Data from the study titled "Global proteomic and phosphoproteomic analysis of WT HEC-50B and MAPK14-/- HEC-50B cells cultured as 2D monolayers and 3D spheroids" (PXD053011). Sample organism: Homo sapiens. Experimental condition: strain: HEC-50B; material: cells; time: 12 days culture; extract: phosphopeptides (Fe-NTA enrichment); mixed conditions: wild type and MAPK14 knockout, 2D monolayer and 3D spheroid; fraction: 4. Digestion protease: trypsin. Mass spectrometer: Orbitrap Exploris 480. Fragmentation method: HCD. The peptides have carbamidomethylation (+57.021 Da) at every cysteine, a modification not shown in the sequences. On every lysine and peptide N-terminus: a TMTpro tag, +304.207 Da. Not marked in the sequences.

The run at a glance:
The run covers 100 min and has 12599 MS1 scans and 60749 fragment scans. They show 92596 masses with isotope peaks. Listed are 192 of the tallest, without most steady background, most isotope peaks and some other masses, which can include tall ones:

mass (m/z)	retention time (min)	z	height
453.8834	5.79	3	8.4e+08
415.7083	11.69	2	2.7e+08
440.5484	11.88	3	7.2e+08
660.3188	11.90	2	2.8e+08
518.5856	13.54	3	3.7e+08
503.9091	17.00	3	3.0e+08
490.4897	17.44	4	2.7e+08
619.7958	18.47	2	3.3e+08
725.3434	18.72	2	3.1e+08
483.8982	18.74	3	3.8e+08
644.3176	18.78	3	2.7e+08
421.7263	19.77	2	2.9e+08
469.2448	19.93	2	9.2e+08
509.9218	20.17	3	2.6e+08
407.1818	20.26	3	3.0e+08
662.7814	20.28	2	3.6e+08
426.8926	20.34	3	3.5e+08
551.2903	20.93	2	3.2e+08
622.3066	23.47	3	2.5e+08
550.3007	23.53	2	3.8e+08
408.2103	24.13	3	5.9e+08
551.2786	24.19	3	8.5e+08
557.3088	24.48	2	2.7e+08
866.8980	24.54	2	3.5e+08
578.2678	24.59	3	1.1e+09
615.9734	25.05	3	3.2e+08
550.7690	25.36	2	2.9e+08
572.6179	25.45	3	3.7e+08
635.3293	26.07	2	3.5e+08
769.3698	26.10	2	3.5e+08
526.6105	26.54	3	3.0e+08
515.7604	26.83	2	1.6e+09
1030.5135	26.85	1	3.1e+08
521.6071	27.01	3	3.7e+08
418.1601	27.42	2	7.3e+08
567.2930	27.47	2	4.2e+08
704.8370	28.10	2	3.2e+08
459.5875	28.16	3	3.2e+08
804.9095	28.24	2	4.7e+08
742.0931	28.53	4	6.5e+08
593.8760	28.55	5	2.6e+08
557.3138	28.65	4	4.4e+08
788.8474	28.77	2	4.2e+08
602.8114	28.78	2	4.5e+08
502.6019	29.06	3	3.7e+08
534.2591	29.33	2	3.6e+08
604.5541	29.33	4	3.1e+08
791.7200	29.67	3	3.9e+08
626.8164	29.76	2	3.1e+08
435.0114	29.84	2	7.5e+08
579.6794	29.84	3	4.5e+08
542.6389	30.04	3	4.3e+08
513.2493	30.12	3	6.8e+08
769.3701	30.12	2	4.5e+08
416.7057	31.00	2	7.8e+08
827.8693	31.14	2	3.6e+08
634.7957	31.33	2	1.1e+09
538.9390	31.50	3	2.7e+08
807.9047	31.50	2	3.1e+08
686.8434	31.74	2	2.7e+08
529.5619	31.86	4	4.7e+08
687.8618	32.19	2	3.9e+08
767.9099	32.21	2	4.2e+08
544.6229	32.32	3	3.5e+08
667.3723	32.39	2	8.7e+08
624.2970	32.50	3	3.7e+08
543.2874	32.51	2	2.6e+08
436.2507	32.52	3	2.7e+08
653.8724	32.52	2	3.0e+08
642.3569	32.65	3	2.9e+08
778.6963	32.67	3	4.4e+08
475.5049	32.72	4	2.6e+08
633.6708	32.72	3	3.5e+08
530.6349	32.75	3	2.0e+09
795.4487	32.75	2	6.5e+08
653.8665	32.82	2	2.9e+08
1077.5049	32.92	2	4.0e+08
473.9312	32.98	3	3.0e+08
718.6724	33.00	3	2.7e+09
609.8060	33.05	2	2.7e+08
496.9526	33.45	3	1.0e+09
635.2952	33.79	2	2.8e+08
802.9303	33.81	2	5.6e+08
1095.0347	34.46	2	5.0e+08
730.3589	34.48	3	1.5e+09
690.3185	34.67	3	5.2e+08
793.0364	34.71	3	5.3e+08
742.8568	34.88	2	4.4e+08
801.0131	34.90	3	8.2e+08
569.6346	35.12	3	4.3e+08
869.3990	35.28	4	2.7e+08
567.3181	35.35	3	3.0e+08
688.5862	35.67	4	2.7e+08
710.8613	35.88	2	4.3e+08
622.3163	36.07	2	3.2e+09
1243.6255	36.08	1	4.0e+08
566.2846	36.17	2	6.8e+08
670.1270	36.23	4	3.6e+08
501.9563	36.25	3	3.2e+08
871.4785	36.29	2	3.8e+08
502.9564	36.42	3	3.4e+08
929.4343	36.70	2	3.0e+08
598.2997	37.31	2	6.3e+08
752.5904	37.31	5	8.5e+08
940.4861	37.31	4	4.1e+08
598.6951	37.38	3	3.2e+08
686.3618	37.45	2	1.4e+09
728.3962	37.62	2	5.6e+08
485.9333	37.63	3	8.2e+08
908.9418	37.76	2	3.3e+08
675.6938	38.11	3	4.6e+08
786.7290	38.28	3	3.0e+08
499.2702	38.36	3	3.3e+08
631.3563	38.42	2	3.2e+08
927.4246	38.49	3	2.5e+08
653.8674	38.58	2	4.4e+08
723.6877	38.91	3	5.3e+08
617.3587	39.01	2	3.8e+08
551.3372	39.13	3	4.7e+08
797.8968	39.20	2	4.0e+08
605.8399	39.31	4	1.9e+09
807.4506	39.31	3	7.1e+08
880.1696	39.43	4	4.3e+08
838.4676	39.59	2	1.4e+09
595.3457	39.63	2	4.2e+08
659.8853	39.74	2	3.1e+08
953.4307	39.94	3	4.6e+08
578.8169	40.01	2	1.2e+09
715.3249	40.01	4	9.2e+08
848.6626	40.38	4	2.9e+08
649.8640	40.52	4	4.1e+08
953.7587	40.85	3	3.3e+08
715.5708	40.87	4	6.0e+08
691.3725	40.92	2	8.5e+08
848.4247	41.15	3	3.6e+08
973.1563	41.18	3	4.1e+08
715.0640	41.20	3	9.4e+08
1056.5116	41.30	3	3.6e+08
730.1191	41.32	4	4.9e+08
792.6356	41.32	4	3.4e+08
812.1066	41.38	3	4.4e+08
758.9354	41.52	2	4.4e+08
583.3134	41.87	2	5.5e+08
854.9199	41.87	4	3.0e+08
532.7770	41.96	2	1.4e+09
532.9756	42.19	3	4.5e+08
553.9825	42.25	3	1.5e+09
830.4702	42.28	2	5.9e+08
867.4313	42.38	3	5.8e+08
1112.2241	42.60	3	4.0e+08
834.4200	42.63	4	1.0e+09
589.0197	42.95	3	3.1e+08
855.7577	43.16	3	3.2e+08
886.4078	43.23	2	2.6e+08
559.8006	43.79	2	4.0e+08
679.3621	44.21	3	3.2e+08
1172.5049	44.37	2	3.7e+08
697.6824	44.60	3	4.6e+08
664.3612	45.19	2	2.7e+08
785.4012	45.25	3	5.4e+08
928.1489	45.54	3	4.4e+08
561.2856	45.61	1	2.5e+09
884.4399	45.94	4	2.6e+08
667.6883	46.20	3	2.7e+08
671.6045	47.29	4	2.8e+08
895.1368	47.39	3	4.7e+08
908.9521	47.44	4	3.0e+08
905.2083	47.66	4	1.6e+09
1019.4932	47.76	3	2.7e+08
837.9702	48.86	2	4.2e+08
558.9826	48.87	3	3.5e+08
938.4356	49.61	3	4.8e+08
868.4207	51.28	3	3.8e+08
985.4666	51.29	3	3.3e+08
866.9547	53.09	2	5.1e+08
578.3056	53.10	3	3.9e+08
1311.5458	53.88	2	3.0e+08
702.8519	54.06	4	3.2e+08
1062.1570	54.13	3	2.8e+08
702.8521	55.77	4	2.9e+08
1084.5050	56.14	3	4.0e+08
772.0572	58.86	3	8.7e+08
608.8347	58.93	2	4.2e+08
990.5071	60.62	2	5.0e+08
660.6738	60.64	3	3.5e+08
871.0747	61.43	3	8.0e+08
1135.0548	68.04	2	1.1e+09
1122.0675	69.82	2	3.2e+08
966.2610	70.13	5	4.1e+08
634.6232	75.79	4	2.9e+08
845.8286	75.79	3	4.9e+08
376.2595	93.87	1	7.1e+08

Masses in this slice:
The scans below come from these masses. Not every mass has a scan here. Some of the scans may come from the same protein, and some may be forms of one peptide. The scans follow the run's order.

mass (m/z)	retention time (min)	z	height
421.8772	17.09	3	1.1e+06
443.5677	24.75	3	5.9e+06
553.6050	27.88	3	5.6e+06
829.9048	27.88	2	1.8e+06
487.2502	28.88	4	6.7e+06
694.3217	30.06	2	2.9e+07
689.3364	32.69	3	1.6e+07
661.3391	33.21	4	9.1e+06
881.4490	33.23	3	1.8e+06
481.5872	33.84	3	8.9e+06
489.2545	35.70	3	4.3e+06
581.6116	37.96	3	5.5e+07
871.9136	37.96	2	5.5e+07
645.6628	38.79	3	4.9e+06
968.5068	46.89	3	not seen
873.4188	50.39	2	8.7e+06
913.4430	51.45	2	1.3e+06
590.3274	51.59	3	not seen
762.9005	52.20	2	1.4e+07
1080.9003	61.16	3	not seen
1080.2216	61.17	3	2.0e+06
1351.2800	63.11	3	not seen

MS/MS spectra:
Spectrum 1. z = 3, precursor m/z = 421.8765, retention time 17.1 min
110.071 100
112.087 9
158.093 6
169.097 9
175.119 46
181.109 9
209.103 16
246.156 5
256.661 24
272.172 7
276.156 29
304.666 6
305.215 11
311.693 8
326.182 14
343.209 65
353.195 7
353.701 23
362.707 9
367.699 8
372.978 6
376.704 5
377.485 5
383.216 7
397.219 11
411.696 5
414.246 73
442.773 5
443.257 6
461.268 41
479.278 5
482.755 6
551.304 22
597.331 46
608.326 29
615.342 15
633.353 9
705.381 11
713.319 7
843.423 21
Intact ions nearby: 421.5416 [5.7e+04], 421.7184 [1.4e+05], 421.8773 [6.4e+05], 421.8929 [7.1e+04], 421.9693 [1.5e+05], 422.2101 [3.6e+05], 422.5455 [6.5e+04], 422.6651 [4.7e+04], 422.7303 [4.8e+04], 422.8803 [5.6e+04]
Putative peptide: SS[Phospho]PGHAPAR, 65%; alternatively S[Phospho]SPGHAPAR, 35%
Too few site-determining ions to place the modification firmly.
Source protein: D site-binding protein (DBP, Q10586)
Identified fragments (first sequence):
  110.07 imm(H)
  112.09 imm(R-NH3)
  158.09 y1-NH3
  169.10 AP internal
  175.12 y1
  181.11 HA-CO internal
  209.10 HA internal
  246.16 y2
  276.16 y5++
  304.67 y6++
  305.22 whole tag
  326.18 y3-NH3
  343.21 y3
  353.20 y7++
  376.70 b5-H3PO4++
  397.22 y4-NH3
  414.25 y4
  461.27 b2-H3PO4
  551.30 y5
  608.33 y6
  615.34 b4-H3PO4
  705.38 y7
  713.32 b4

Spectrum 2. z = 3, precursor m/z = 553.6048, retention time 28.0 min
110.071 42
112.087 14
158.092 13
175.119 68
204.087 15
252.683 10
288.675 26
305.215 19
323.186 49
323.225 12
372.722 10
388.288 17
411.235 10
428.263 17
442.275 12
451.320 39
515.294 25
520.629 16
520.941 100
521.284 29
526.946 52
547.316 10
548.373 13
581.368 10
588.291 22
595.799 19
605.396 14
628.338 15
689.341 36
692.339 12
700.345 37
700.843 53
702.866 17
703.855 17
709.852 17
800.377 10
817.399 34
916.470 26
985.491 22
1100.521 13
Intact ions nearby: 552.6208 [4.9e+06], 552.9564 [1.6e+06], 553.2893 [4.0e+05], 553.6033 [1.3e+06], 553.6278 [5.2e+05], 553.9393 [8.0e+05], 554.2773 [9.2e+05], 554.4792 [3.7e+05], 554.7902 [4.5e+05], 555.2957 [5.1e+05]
Putative peptide: RDS[Phospho]VQTCGPVR, 99%
Source protein: Tumor necrosis factor receptor superfamily member 19 (TNFRSF19, Q9NS68)
Identified fragments:
  112.09 imm(R-NH3)
  158.09 y1-NH3
  175.12 y1
  288.68 b2++
  305.22 whole tag
  323.19 b3-H3PO4++
  372.72 b4-H3PO4++
  411.24 y4-NH3
  428.26 y4
  520.94 prec-H3PO4+++
  588.29 y5
  595.80 b8-H3PO4++
  689.34 y6
  800.38 y7-NH3
  817.40 y7
  916.47 y8
  985.49 y9-H3PO4
  1100.52 y10-H3PO4

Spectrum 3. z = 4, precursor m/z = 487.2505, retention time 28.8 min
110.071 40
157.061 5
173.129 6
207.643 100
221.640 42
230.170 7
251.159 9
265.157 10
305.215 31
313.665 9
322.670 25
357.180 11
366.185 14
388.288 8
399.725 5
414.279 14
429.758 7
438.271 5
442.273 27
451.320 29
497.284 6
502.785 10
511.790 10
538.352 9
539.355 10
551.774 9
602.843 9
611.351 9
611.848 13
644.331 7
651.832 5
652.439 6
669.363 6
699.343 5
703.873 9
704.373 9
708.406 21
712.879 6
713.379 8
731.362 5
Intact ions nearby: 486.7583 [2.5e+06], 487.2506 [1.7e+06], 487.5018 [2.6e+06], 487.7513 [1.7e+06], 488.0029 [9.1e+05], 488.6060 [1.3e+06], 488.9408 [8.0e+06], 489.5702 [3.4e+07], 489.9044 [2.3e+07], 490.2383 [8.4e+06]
Putative peptide: HSDSIARS[Phospho]PCK, 98%
Source protein: Serine/arginine-rich splicing factor 12 (SRSF12, Q8WXF0)
Identified fragments:
  110.07 imm(H)
  221.64 b1++
  265.16 b2++
  305.22 whole tag
  313.67 b3-H2O++
  322.67 b3++
  357.18 b4-H2O++
  366.19 b4++
  414.28 a1
  442.27 b1
  451.32 y1
  502.79 y6-H3PO4++
  551.77 y6++
  602.84 y8-H3PO4++
  611.35 y2
  644.33 b3
  651.83 y8++
  699.34 b10-H3PO4++
  703.87 y10-H3PO4++
  704.37 y10-H3PO4++ 13C
  708.41 y3
  731.36 b4

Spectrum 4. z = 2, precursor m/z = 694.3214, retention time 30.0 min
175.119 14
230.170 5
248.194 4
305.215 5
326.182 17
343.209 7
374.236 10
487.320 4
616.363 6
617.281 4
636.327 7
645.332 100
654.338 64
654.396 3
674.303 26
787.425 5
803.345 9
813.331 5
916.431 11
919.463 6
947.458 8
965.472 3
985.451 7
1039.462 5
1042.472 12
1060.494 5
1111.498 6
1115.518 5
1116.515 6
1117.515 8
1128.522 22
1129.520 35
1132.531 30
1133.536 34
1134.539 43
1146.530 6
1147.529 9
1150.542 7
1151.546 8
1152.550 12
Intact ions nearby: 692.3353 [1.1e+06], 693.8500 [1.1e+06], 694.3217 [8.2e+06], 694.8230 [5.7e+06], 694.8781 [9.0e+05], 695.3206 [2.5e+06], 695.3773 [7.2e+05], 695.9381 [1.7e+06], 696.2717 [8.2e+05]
Putative peptide: S[Phospho]LEGGGCPAR, 99%
Source protein: FH1/FH2 domain-containing protein 1 (FHOD1, Q9Y613)
Identified fragments:
  175.12 y1
  305.22 whole tag
  326.18 y3-NH3
  343.21 y3
  487.32 b2-H3PO4
  616.36 b3-H3PO4
  617.28 y6
  645.33 prec-H3PO4++
  674.30 y7
  787.43 b6-H3PO4
  803.35 y8
  916.43 y9
  947.46 b7-H3PO4

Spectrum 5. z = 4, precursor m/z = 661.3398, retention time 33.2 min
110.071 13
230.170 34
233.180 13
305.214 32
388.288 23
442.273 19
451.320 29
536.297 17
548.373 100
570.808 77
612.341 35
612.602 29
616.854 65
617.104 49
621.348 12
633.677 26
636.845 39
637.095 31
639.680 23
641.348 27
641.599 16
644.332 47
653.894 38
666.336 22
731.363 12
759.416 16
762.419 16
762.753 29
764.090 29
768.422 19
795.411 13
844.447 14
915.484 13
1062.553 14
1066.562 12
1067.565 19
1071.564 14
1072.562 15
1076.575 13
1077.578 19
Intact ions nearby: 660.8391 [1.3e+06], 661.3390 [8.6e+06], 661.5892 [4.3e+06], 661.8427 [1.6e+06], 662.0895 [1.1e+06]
Relative to scan 3, the neutral mass is about 696.36 Da heavier. The peaks in common include scan 3's b1, b3, b4 and y1.
Putative peptide: HSDSIARS[Phospho]PCKS[Phospho]PK, 99%
Source protein: Serine/arginine-rich splicing factor 12 (SRSF12, Q8WXF0)
Identified fragments:
  110.07 imm(H)
  305.21 whole tag
  442.27 b1
  451.32 y1
  536.30 b7++
  548.37 y2
  570.81 b8-H3PO4++
  636.85 prec-H3PO4++++
  637.10 prec-H3PO4++++ 13C
  644.33 b3
  653.89 y6-H3PO4++
  731.36 b4
  844.45 b5
  915.48 b6

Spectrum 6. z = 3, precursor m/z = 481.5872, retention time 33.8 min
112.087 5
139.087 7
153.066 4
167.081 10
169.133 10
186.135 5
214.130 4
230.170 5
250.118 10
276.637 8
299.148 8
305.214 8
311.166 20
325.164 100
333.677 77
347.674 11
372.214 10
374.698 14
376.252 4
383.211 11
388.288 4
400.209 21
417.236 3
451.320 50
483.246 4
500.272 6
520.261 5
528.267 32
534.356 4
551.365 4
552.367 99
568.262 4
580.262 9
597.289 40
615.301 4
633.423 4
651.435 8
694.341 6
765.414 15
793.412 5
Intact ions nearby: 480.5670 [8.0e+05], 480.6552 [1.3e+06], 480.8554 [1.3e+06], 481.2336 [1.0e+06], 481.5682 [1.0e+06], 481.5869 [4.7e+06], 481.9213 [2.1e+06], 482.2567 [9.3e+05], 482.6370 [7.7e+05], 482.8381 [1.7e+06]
Putative peptide: none found

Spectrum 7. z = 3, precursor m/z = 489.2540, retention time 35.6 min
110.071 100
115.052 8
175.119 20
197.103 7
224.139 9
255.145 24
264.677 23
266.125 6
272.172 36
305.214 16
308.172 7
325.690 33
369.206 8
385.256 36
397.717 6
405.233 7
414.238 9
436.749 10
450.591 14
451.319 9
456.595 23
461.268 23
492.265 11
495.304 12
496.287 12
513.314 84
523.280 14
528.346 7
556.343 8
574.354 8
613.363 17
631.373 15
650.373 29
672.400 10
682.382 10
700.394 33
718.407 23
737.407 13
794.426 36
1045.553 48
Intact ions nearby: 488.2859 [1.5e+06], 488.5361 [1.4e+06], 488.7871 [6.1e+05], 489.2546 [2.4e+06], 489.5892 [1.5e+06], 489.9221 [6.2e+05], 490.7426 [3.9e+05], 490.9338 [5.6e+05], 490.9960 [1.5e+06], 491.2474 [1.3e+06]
Putative peptide: S[Phospho]SLGSHQLPR, 55%; alternatively SS[Phospho]LGSHQLPR, 45%
Too few site-determining ions to place the modification firmly.
Source protein: BAG family molecular chaperone regulator 3 (BAG3, O95817)
Identified fragments (first sequence):
  110.07 imm(H)
  175.12 y1
  255.15 y2-NH3
  266.13 HQ internal
  272.17 y2
  305.21 whole tag
  325.69 y5++
  369.21 y6++
  385.26 y3
  397.72 y7++
  456.60 prec-H3PO4+++
  461.27 b2-H3PO4
  492.27 b7-H3PO4++
  495.30 y4-H2O
  496.29 y4-NH3
  513.31 y4
  574.35 b3-H3PO4
  631.37 b4-H3PO4
  650.37 y5
  718.41 b5-H3PO4
  737.41 y6
  794.43 y7

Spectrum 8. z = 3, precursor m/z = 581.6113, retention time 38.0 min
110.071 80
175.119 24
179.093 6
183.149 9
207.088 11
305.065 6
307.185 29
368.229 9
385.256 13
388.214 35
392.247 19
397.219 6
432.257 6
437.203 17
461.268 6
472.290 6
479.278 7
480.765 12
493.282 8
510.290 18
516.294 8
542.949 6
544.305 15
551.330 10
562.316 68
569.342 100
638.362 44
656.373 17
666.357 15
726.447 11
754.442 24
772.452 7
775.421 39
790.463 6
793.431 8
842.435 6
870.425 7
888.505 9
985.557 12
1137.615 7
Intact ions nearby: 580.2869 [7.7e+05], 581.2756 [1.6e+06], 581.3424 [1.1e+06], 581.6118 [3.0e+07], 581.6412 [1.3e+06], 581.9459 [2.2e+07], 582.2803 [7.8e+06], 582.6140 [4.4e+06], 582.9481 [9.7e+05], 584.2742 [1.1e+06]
Putative peptide: SST[Phospho]PLHS[Phospho]PSPIR, 98%
Source protein: BAG family molecular chaperone regulator 3 (BAG3, O95817)
Identified fragments:
  110.07 imm(H)
  175.12 y1
  305.07 HS[Phospho] internal
  368.23 y3-NH3
  385.26 y3
  388.21 y7-H3PO4++
  392.25 b1
  437.20 y7++
  461.27 b2-H2O
  472.29 y4
  479.28 b2
  493.28 y9-H3PO4++
  551.33 y5-H2O
  562.32 b3-H3PO4
  569.34 y5
  638.36 y6-H3PO4
  772.45 b5-H3PO4
  775.42 y7-H3PO4
  842.44 a5
  870.43 b5
  888.51 y8-H3PO4
  985.56 y9-H3PO4

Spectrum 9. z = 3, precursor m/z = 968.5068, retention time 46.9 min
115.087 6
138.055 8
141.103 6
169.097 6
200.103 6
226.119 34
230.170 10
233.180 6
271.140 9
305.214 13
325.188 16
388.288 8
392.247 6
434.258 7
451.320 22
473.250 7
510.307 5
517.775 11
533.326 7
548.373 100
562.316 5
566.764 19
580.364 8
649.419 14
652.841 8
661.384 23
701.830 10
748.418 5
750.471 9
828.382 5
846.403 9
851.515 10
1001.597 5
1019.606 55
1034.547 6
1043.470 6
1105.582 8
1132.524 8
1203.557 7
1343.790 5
Putative peptide: STS[Phospho]VSSQAAQAASPQVPATTTPK, 65%; alternatively ST[Phospho]SVSSQAAQAASPQVPATTTPK, 25%
Too few site-determining ions to place the modification firmly.
Source protein: Dystonin (DST, Q03001)
Identified fragments (first sequence):
  141.10 PA-CO internal
  169.10 PA internal
  200.10 QA internal
  226.12 PQ internal
  271.14 QAA internal
  305.21 whole tag
  325.19 PQV internal
  392.25 b1
  451.32 y1
  510.31 y7++
  548.37 y2
  562.32 b3-H3PO4
  649.42 y3
  661.38 b4-H3PO4
  748.42 b5-H3PO4
  750.47 y4
  828.38 b5-H2O
  851.52 y5
  1001.60 y7-H2O
  1019.61 y7
  1034.55 b8-H3PO4
  1043.47 b7-H2O
  1105.58 b9-H3PO4
  1132.52 b8
  1203.56 b9
  1343.79 y10

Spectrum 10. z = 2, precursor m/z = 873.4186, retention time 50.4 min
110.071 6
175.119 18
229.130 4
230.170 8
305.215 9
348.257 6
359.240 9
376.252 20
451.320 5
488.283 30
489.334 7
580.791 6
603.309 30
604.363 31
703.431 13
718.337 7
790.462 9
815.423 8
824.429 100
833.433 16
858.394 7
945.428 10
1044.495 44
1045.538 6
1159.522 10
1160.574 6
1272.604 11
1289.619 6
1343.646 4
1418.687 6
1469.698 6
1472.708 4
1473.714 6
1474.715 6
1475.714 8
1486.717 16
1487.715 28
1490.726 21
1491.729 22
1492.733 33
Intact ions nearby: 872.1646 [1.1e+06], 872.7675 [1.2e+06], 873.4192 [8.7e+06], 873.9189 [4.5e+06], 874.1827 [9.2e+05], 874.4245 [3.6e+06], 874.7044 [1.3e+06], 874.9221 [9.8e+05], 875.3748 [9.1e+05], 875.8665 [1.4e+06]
Putative peptide: ALDVSAS[Phospho]DDEIAR, 98%
Source protein: Acylamino-acid-releasing enzyme (APEH, P13798)
Identified fragments:
  175.12 y1
  229.13 y2-NH3
  305.22 whole tag
  348.26 a1
  359.24 y3
  376.25 b1
  488.28 y4
  489.33 b2
  603.31 y5
  604.36 b3
  703.43 b4
  718.34 y6
  790.46 b5
  824.43 prec-H3PO4++
  858.39 y8-H3PO4
  945.43 y9-H3PO4
  1044.50 y10-H3PO4
  1159.52 y11-H3PO4
  1160.57 b9-H3PO4
  1272.60 y12-H3PO4
  1289.62 b10-H3PO4

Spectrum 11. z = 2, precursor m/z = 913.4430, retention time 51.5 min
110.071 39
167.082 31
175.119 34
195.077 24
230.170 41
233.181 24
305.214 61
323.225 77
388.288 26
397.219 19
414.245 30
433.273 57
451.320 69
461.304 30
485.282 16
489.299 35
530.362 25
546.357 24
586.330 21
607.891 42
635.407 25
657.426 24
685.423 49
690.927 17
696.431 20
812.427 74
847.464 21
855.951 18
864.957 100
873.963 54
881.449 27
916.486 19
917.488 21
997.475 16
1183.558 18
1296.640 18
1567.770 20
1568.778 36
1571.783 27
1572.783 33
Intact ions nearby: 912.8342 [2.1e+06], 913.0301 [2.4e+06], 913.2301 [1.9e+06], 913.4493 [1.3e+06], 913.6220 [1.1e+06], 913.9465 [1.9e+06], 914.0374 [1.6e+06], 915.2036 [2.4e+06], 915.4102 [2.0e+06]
Putative peptide: QLWDS[Phospho]PETAPAAR, 99%
Source protein: FH1/FH2 domain-containing protein 1 (FHOD1, Q9Y613)
Identified fragments:
  175.12 y1
  305.21 whole tag
  397.22 y4-NH3
  414.25 y4
  433.27 b1
  485.28 y5
  546.36 b2
  586.33 y6
  812.43 y8
  847.46 b4
  881.45 y9-H3PO4
  916.49 b5-H3PO4
  917.49 b5-H3PO4 13C

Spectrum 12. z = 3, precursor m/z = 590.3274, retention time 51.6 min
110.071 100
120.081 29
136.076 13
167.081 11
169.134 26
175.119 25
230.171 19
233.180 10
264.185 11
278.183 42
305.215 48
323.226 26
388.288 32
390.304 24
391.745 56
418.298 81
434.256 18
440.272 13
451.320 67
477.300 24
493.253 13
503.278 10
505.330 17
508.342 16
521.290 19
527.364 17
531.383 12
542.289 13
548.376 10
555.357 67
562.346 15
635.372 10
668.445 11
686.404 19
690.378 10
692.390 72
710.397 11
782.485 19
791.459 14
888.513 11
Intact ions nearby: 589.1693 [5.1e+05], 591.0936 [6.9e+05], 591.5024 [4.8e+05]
Putative peptide: IHLNPVGS[Phospho]DK at M+1, 99%
Source protein: Dystonin (DST, Q03001)
Identified fragments:
  110.07 imm(H)
  278.18 b2++
  305.22 whole tag
  390.30 a1
  391.75 b4++
  418.30 b1
  440.27 b5++
  451.32 y1
  527.36 a2
  555.36 b2
  635.37 y3-H3PO4
  668.45 b3
  692.39 y4-H3PO4
  782.49 b4
  791.46 y5-H3PO4
  888.51 y6-H3PO4

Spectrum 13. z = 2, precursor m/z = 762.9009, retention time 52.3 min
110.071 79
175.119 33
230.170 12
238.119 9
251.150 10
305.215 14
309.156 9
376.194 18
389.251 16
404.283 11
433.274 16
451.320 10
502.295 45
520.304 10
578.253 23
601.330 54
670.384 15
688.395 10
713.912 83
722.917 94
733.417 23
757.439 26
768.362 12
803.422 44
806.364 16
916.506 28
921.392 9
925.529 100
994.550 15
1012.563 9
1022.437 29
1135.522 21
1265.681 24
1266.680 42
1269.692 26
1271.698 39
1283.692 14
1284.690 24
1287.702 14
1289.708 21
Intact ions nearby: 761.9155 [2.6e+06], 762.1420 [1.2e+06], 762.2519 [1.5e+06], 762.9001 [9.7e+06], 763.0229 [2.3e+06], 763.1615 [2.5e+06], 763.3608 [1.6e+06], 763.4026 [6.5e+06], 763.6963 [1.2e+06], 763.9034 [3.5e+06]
Putative peptide: QS[Phospho]PAPCVLLR, 75%; alternatively another sequence or form, 25%
Source protein: FH1/FH2 domain-containing protein 1 (FHOD1, Q9Y613), if the peptide is right
Identified fragments:
  175.12 y1
  305.22 whole tag
  433.27 b1
  502.30 b2-H3PO4
  670.38 b4-H3PO4
  713.91 prec-H3PO4++
  757.44 y6
  768.36 b4
  925.53 y8
  994.55 y9-H3PO4

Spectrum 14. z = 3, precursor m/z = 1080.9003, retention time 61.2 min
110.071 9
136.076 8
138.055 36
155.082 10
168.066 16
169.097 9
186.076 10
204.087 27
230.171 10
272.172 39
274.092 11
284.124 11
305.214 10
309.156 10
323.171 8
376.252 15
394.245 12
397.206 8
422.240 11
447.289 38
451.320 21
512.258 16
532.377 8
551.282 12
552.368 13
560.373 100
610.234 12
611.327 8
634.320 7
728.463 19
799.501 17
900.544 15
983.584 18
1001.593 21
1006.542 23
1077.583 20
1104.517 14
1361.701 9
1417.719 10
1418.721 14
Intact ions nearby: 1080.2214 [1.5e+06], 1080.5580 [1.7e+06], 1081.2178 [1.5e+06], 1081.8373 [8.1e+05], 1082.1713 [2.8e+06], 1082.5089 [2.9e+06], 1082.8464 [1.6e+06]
Putative peptide: AALPAATTPGPGLETAGPADAPAGAVVGGGS[Phospho]PR at M+2, 90%
Source protein: D site-binding protein (DBP, Q10586)
Identified fragments:
  155.08 PG internal
  169.10 PA internal
  272.17 y2
  284.12 PAD internal
  305.21 whole tag
  309.16 PGPG internal
  376.25 b1
  397.21 PGLE internal
  422.24 PGPGL internal
  447.29 b2
  512.26 y6-H3PO4
  532.38 a3
  551.28 PGPGLE internal
  560.37 b3
  610.23 y6
  611.33 y7-H3PO4
  728.46 b5
  799.50 b6
  900.54 b7
  983.58 b8-H2O
  1001.59 b8
  1006.54 y12-H3PO4
  1077.58 y13-H3PO4
  1104.52 y12
  1417.72 y17-H3PO4
  1418.72 y17-H3PO4 13C

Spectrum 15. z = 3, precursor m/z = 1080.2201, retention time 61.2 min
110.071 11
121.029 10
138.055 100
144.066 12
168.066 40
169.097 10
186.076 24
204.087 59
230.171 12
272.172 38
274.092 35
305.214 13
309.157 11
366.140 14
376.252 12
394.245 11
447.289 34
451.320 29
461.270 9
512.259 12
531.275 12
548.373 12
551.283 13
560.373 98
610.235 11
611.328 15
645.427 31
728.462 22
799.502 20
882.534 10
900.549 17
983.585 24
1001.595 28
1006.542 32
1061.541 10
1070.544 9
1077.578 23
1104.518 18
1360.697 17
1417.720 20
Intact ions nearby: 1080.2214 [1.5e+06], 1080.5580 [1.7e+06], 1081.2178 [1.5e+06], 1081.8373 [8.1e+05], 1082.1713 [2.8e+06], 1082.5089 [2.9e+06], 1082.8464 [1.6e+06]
Putative peptide: AALPAATTPGPGLETAGPADAPAGAVVGGGS[Phospho]PR, 90%
Source protein: D site-binding protein (DBP, Q10586)
Identified fragments:
  169.10 PA internal
  272.17 y2
  305.21 whole tag
  309.16 PGPG internal
  376.25 b1
  447.29 b2
  512.26 y6-H3PO4
  551.28 PGPGLE internal
  560.37 b3
  610.24 y6
  611.33 y7-H3PO4
  728.46 b5
  799.50 b6
  882.53 b7-H2O
  900.55 b7
  983.59 b8-H2O
  1001.60 b8
  1006.54 y12-H3PO4
  1070.54 y25-H3PO4++
  1077.58 y13-H3PO4
  1104.52 y12
  1360.70 y16-H3PO4
  1417.72 y17-H3PO4

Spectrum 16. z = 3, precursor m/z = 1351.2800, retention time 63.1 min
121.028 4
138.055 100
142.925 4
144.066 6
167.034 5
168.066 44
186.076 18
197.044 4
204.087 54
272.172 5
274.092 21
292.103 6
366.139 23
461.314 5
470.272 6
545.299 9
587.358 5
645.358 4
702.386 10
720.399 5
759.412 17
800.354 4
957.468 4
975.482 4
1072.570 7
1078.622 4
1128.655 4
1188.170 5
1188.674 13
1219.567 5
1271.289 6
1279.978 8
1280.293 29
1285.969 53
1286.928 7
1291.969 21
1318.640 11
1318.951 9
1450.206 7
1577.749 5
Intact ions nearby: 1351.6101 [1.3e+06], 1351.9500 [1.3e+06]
Putative peptide: RGS[Phospho]DASDFDISEIQS[Phospho]VCSDVETVPQTHRPTPR at M+1, 20%; alternatively RGS[Phospho]DASDFDISEIQSVCS[Phospho]DVETVPQTHRPTPR at M+1, 20%; alternatively RGS[Phospho]DASDFDIS[Phospho]EIQSVCSDVETVPQTHRPTPR at M+1, 15%; alternatively RGSDAS[Phospho]DFDISEIQS[Phospho]VCSDVETVPQTHRPTPR at M+1, 10%; alternatively another sequence or form, 35%
Too few site-determining ions to place the modification firmly.
Source protein: Dystonin (DST, Q03001), if the peptide is right
Identified fragments (first sequence):
  272.17 y2
  461.31 b1
  470.27 y4
  545.30 y9++
  587.36 b3-H3PO4
  645.36 y11++
  702.39 b4-H3PO4
  759.41 y13++
  800.35 b4
  975.48 b7-H3PO4
  1072.57 y9-NH3

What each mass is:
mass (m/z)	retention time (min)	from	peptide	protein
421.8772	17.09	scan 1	SS[Phospho]PGHAPAR (site uncertain)	DBP
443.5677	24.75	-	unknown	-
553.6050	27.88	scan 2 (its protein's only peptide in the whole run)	RDS[Phospho]VQTCGPVR	TNFRSF19 (rests on one peptide)
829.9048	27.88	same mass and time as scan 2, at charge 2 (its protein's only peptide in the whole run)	RDS[Phospho]VQTCGPVR	TNFRSF19 (rests on one peptide)
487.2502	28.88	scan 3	HSDSIARS[Phospho]PCK	SRSF12
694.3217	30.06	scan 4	S[Phospho]LEGGGCPAR	FHOD1
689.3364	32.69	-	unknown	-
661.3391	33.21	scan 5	HSDSIARS[Phospho]PCKS[Phospho]PK	SRSF12
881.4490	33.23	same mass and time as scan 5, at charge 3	HSDSIARS[Phospho]PCKS[Phospho]PK	SRSF12
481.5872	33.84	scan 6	unknown	-
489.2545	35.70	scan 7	S[Phospho]SLGSHQLPR (site uncertain)	BAG3
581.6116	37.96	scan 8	SST[Phospho]PLHS[Phospho]PSPIR	BAG3
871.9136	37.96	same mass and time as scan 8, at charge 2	SST[Phospho]PLHS[Phospho]PSPIR	BAG3
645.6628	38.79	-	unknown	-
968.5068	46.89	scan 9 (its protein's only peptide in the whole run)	STS[Phospho]VSSQAAQAASPQVPATTTPK (site uncertain)	DST (rests on one peptide)
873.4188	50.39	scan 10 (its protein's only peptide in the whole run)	ALDVSAS[Phospho]DDEIAR	APEH (rests on one peptide)
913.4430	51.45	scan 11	QLWDS[Phospho]PETAPAAR	FHOD1
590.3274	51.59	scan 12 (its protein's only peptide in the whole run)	IHLNPVGS[Phospho]DK at M+1	DST (rests on one peptide)
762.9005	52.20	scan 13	QS[Phospho]PAPCVLLR (uncertain)	FHOD1, if the peptide is right
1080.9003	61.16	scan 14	AALPAATTPGPGLETAGPADAPAGAVVGGGS[Phospho]PR at M+2	DBP
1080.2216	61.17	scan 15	AALPAATTPGPGLETAGPADAPAGAVVGGGS[Phospho]PR	DBP
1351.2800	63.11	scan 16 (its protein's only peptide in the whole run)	RGS[Phospho]DASDFDISEIQS[Phospho]VCSDVETVPQTHRPTPR at M+1 (only a guess)	DST, if the peptide is right (rests on one peptide)

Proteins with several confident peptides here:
- Scans 1, 14 and 15: 2 peptides of D site-binding protein (DBP, Q10586). These scans cover residues 56-88 and 164-172 of its 325 residues.
- Scans 3 and 5: 2 peptides of Serine/arginine-rich splicing factor 12 (SRSF12, Q8WXF0). These scans cover residues 216-229 of its 261 residues.
- Scans 4 and 11: 2 peptides of FH1/FH2 domain-containing protein 1 (FHOD1, Q9Y613). These scans cover residues 367-376 and 482-494 of its 1164 residues. Scan 13 may belong here too.
- Scans 7 and 8: 2 peptides of BAG family molecular chaperone regulator 3 (BAG3, O95817). These scans cover residues 194-203 and 283-294 of its 575 residues.
- Scans 9 and 12: 2 peptides of Dystonin (DST, Q03001). These scans cover residues 2495-2504 and 7420-7442 of its 7570 residues. Scan 16 may belong here too.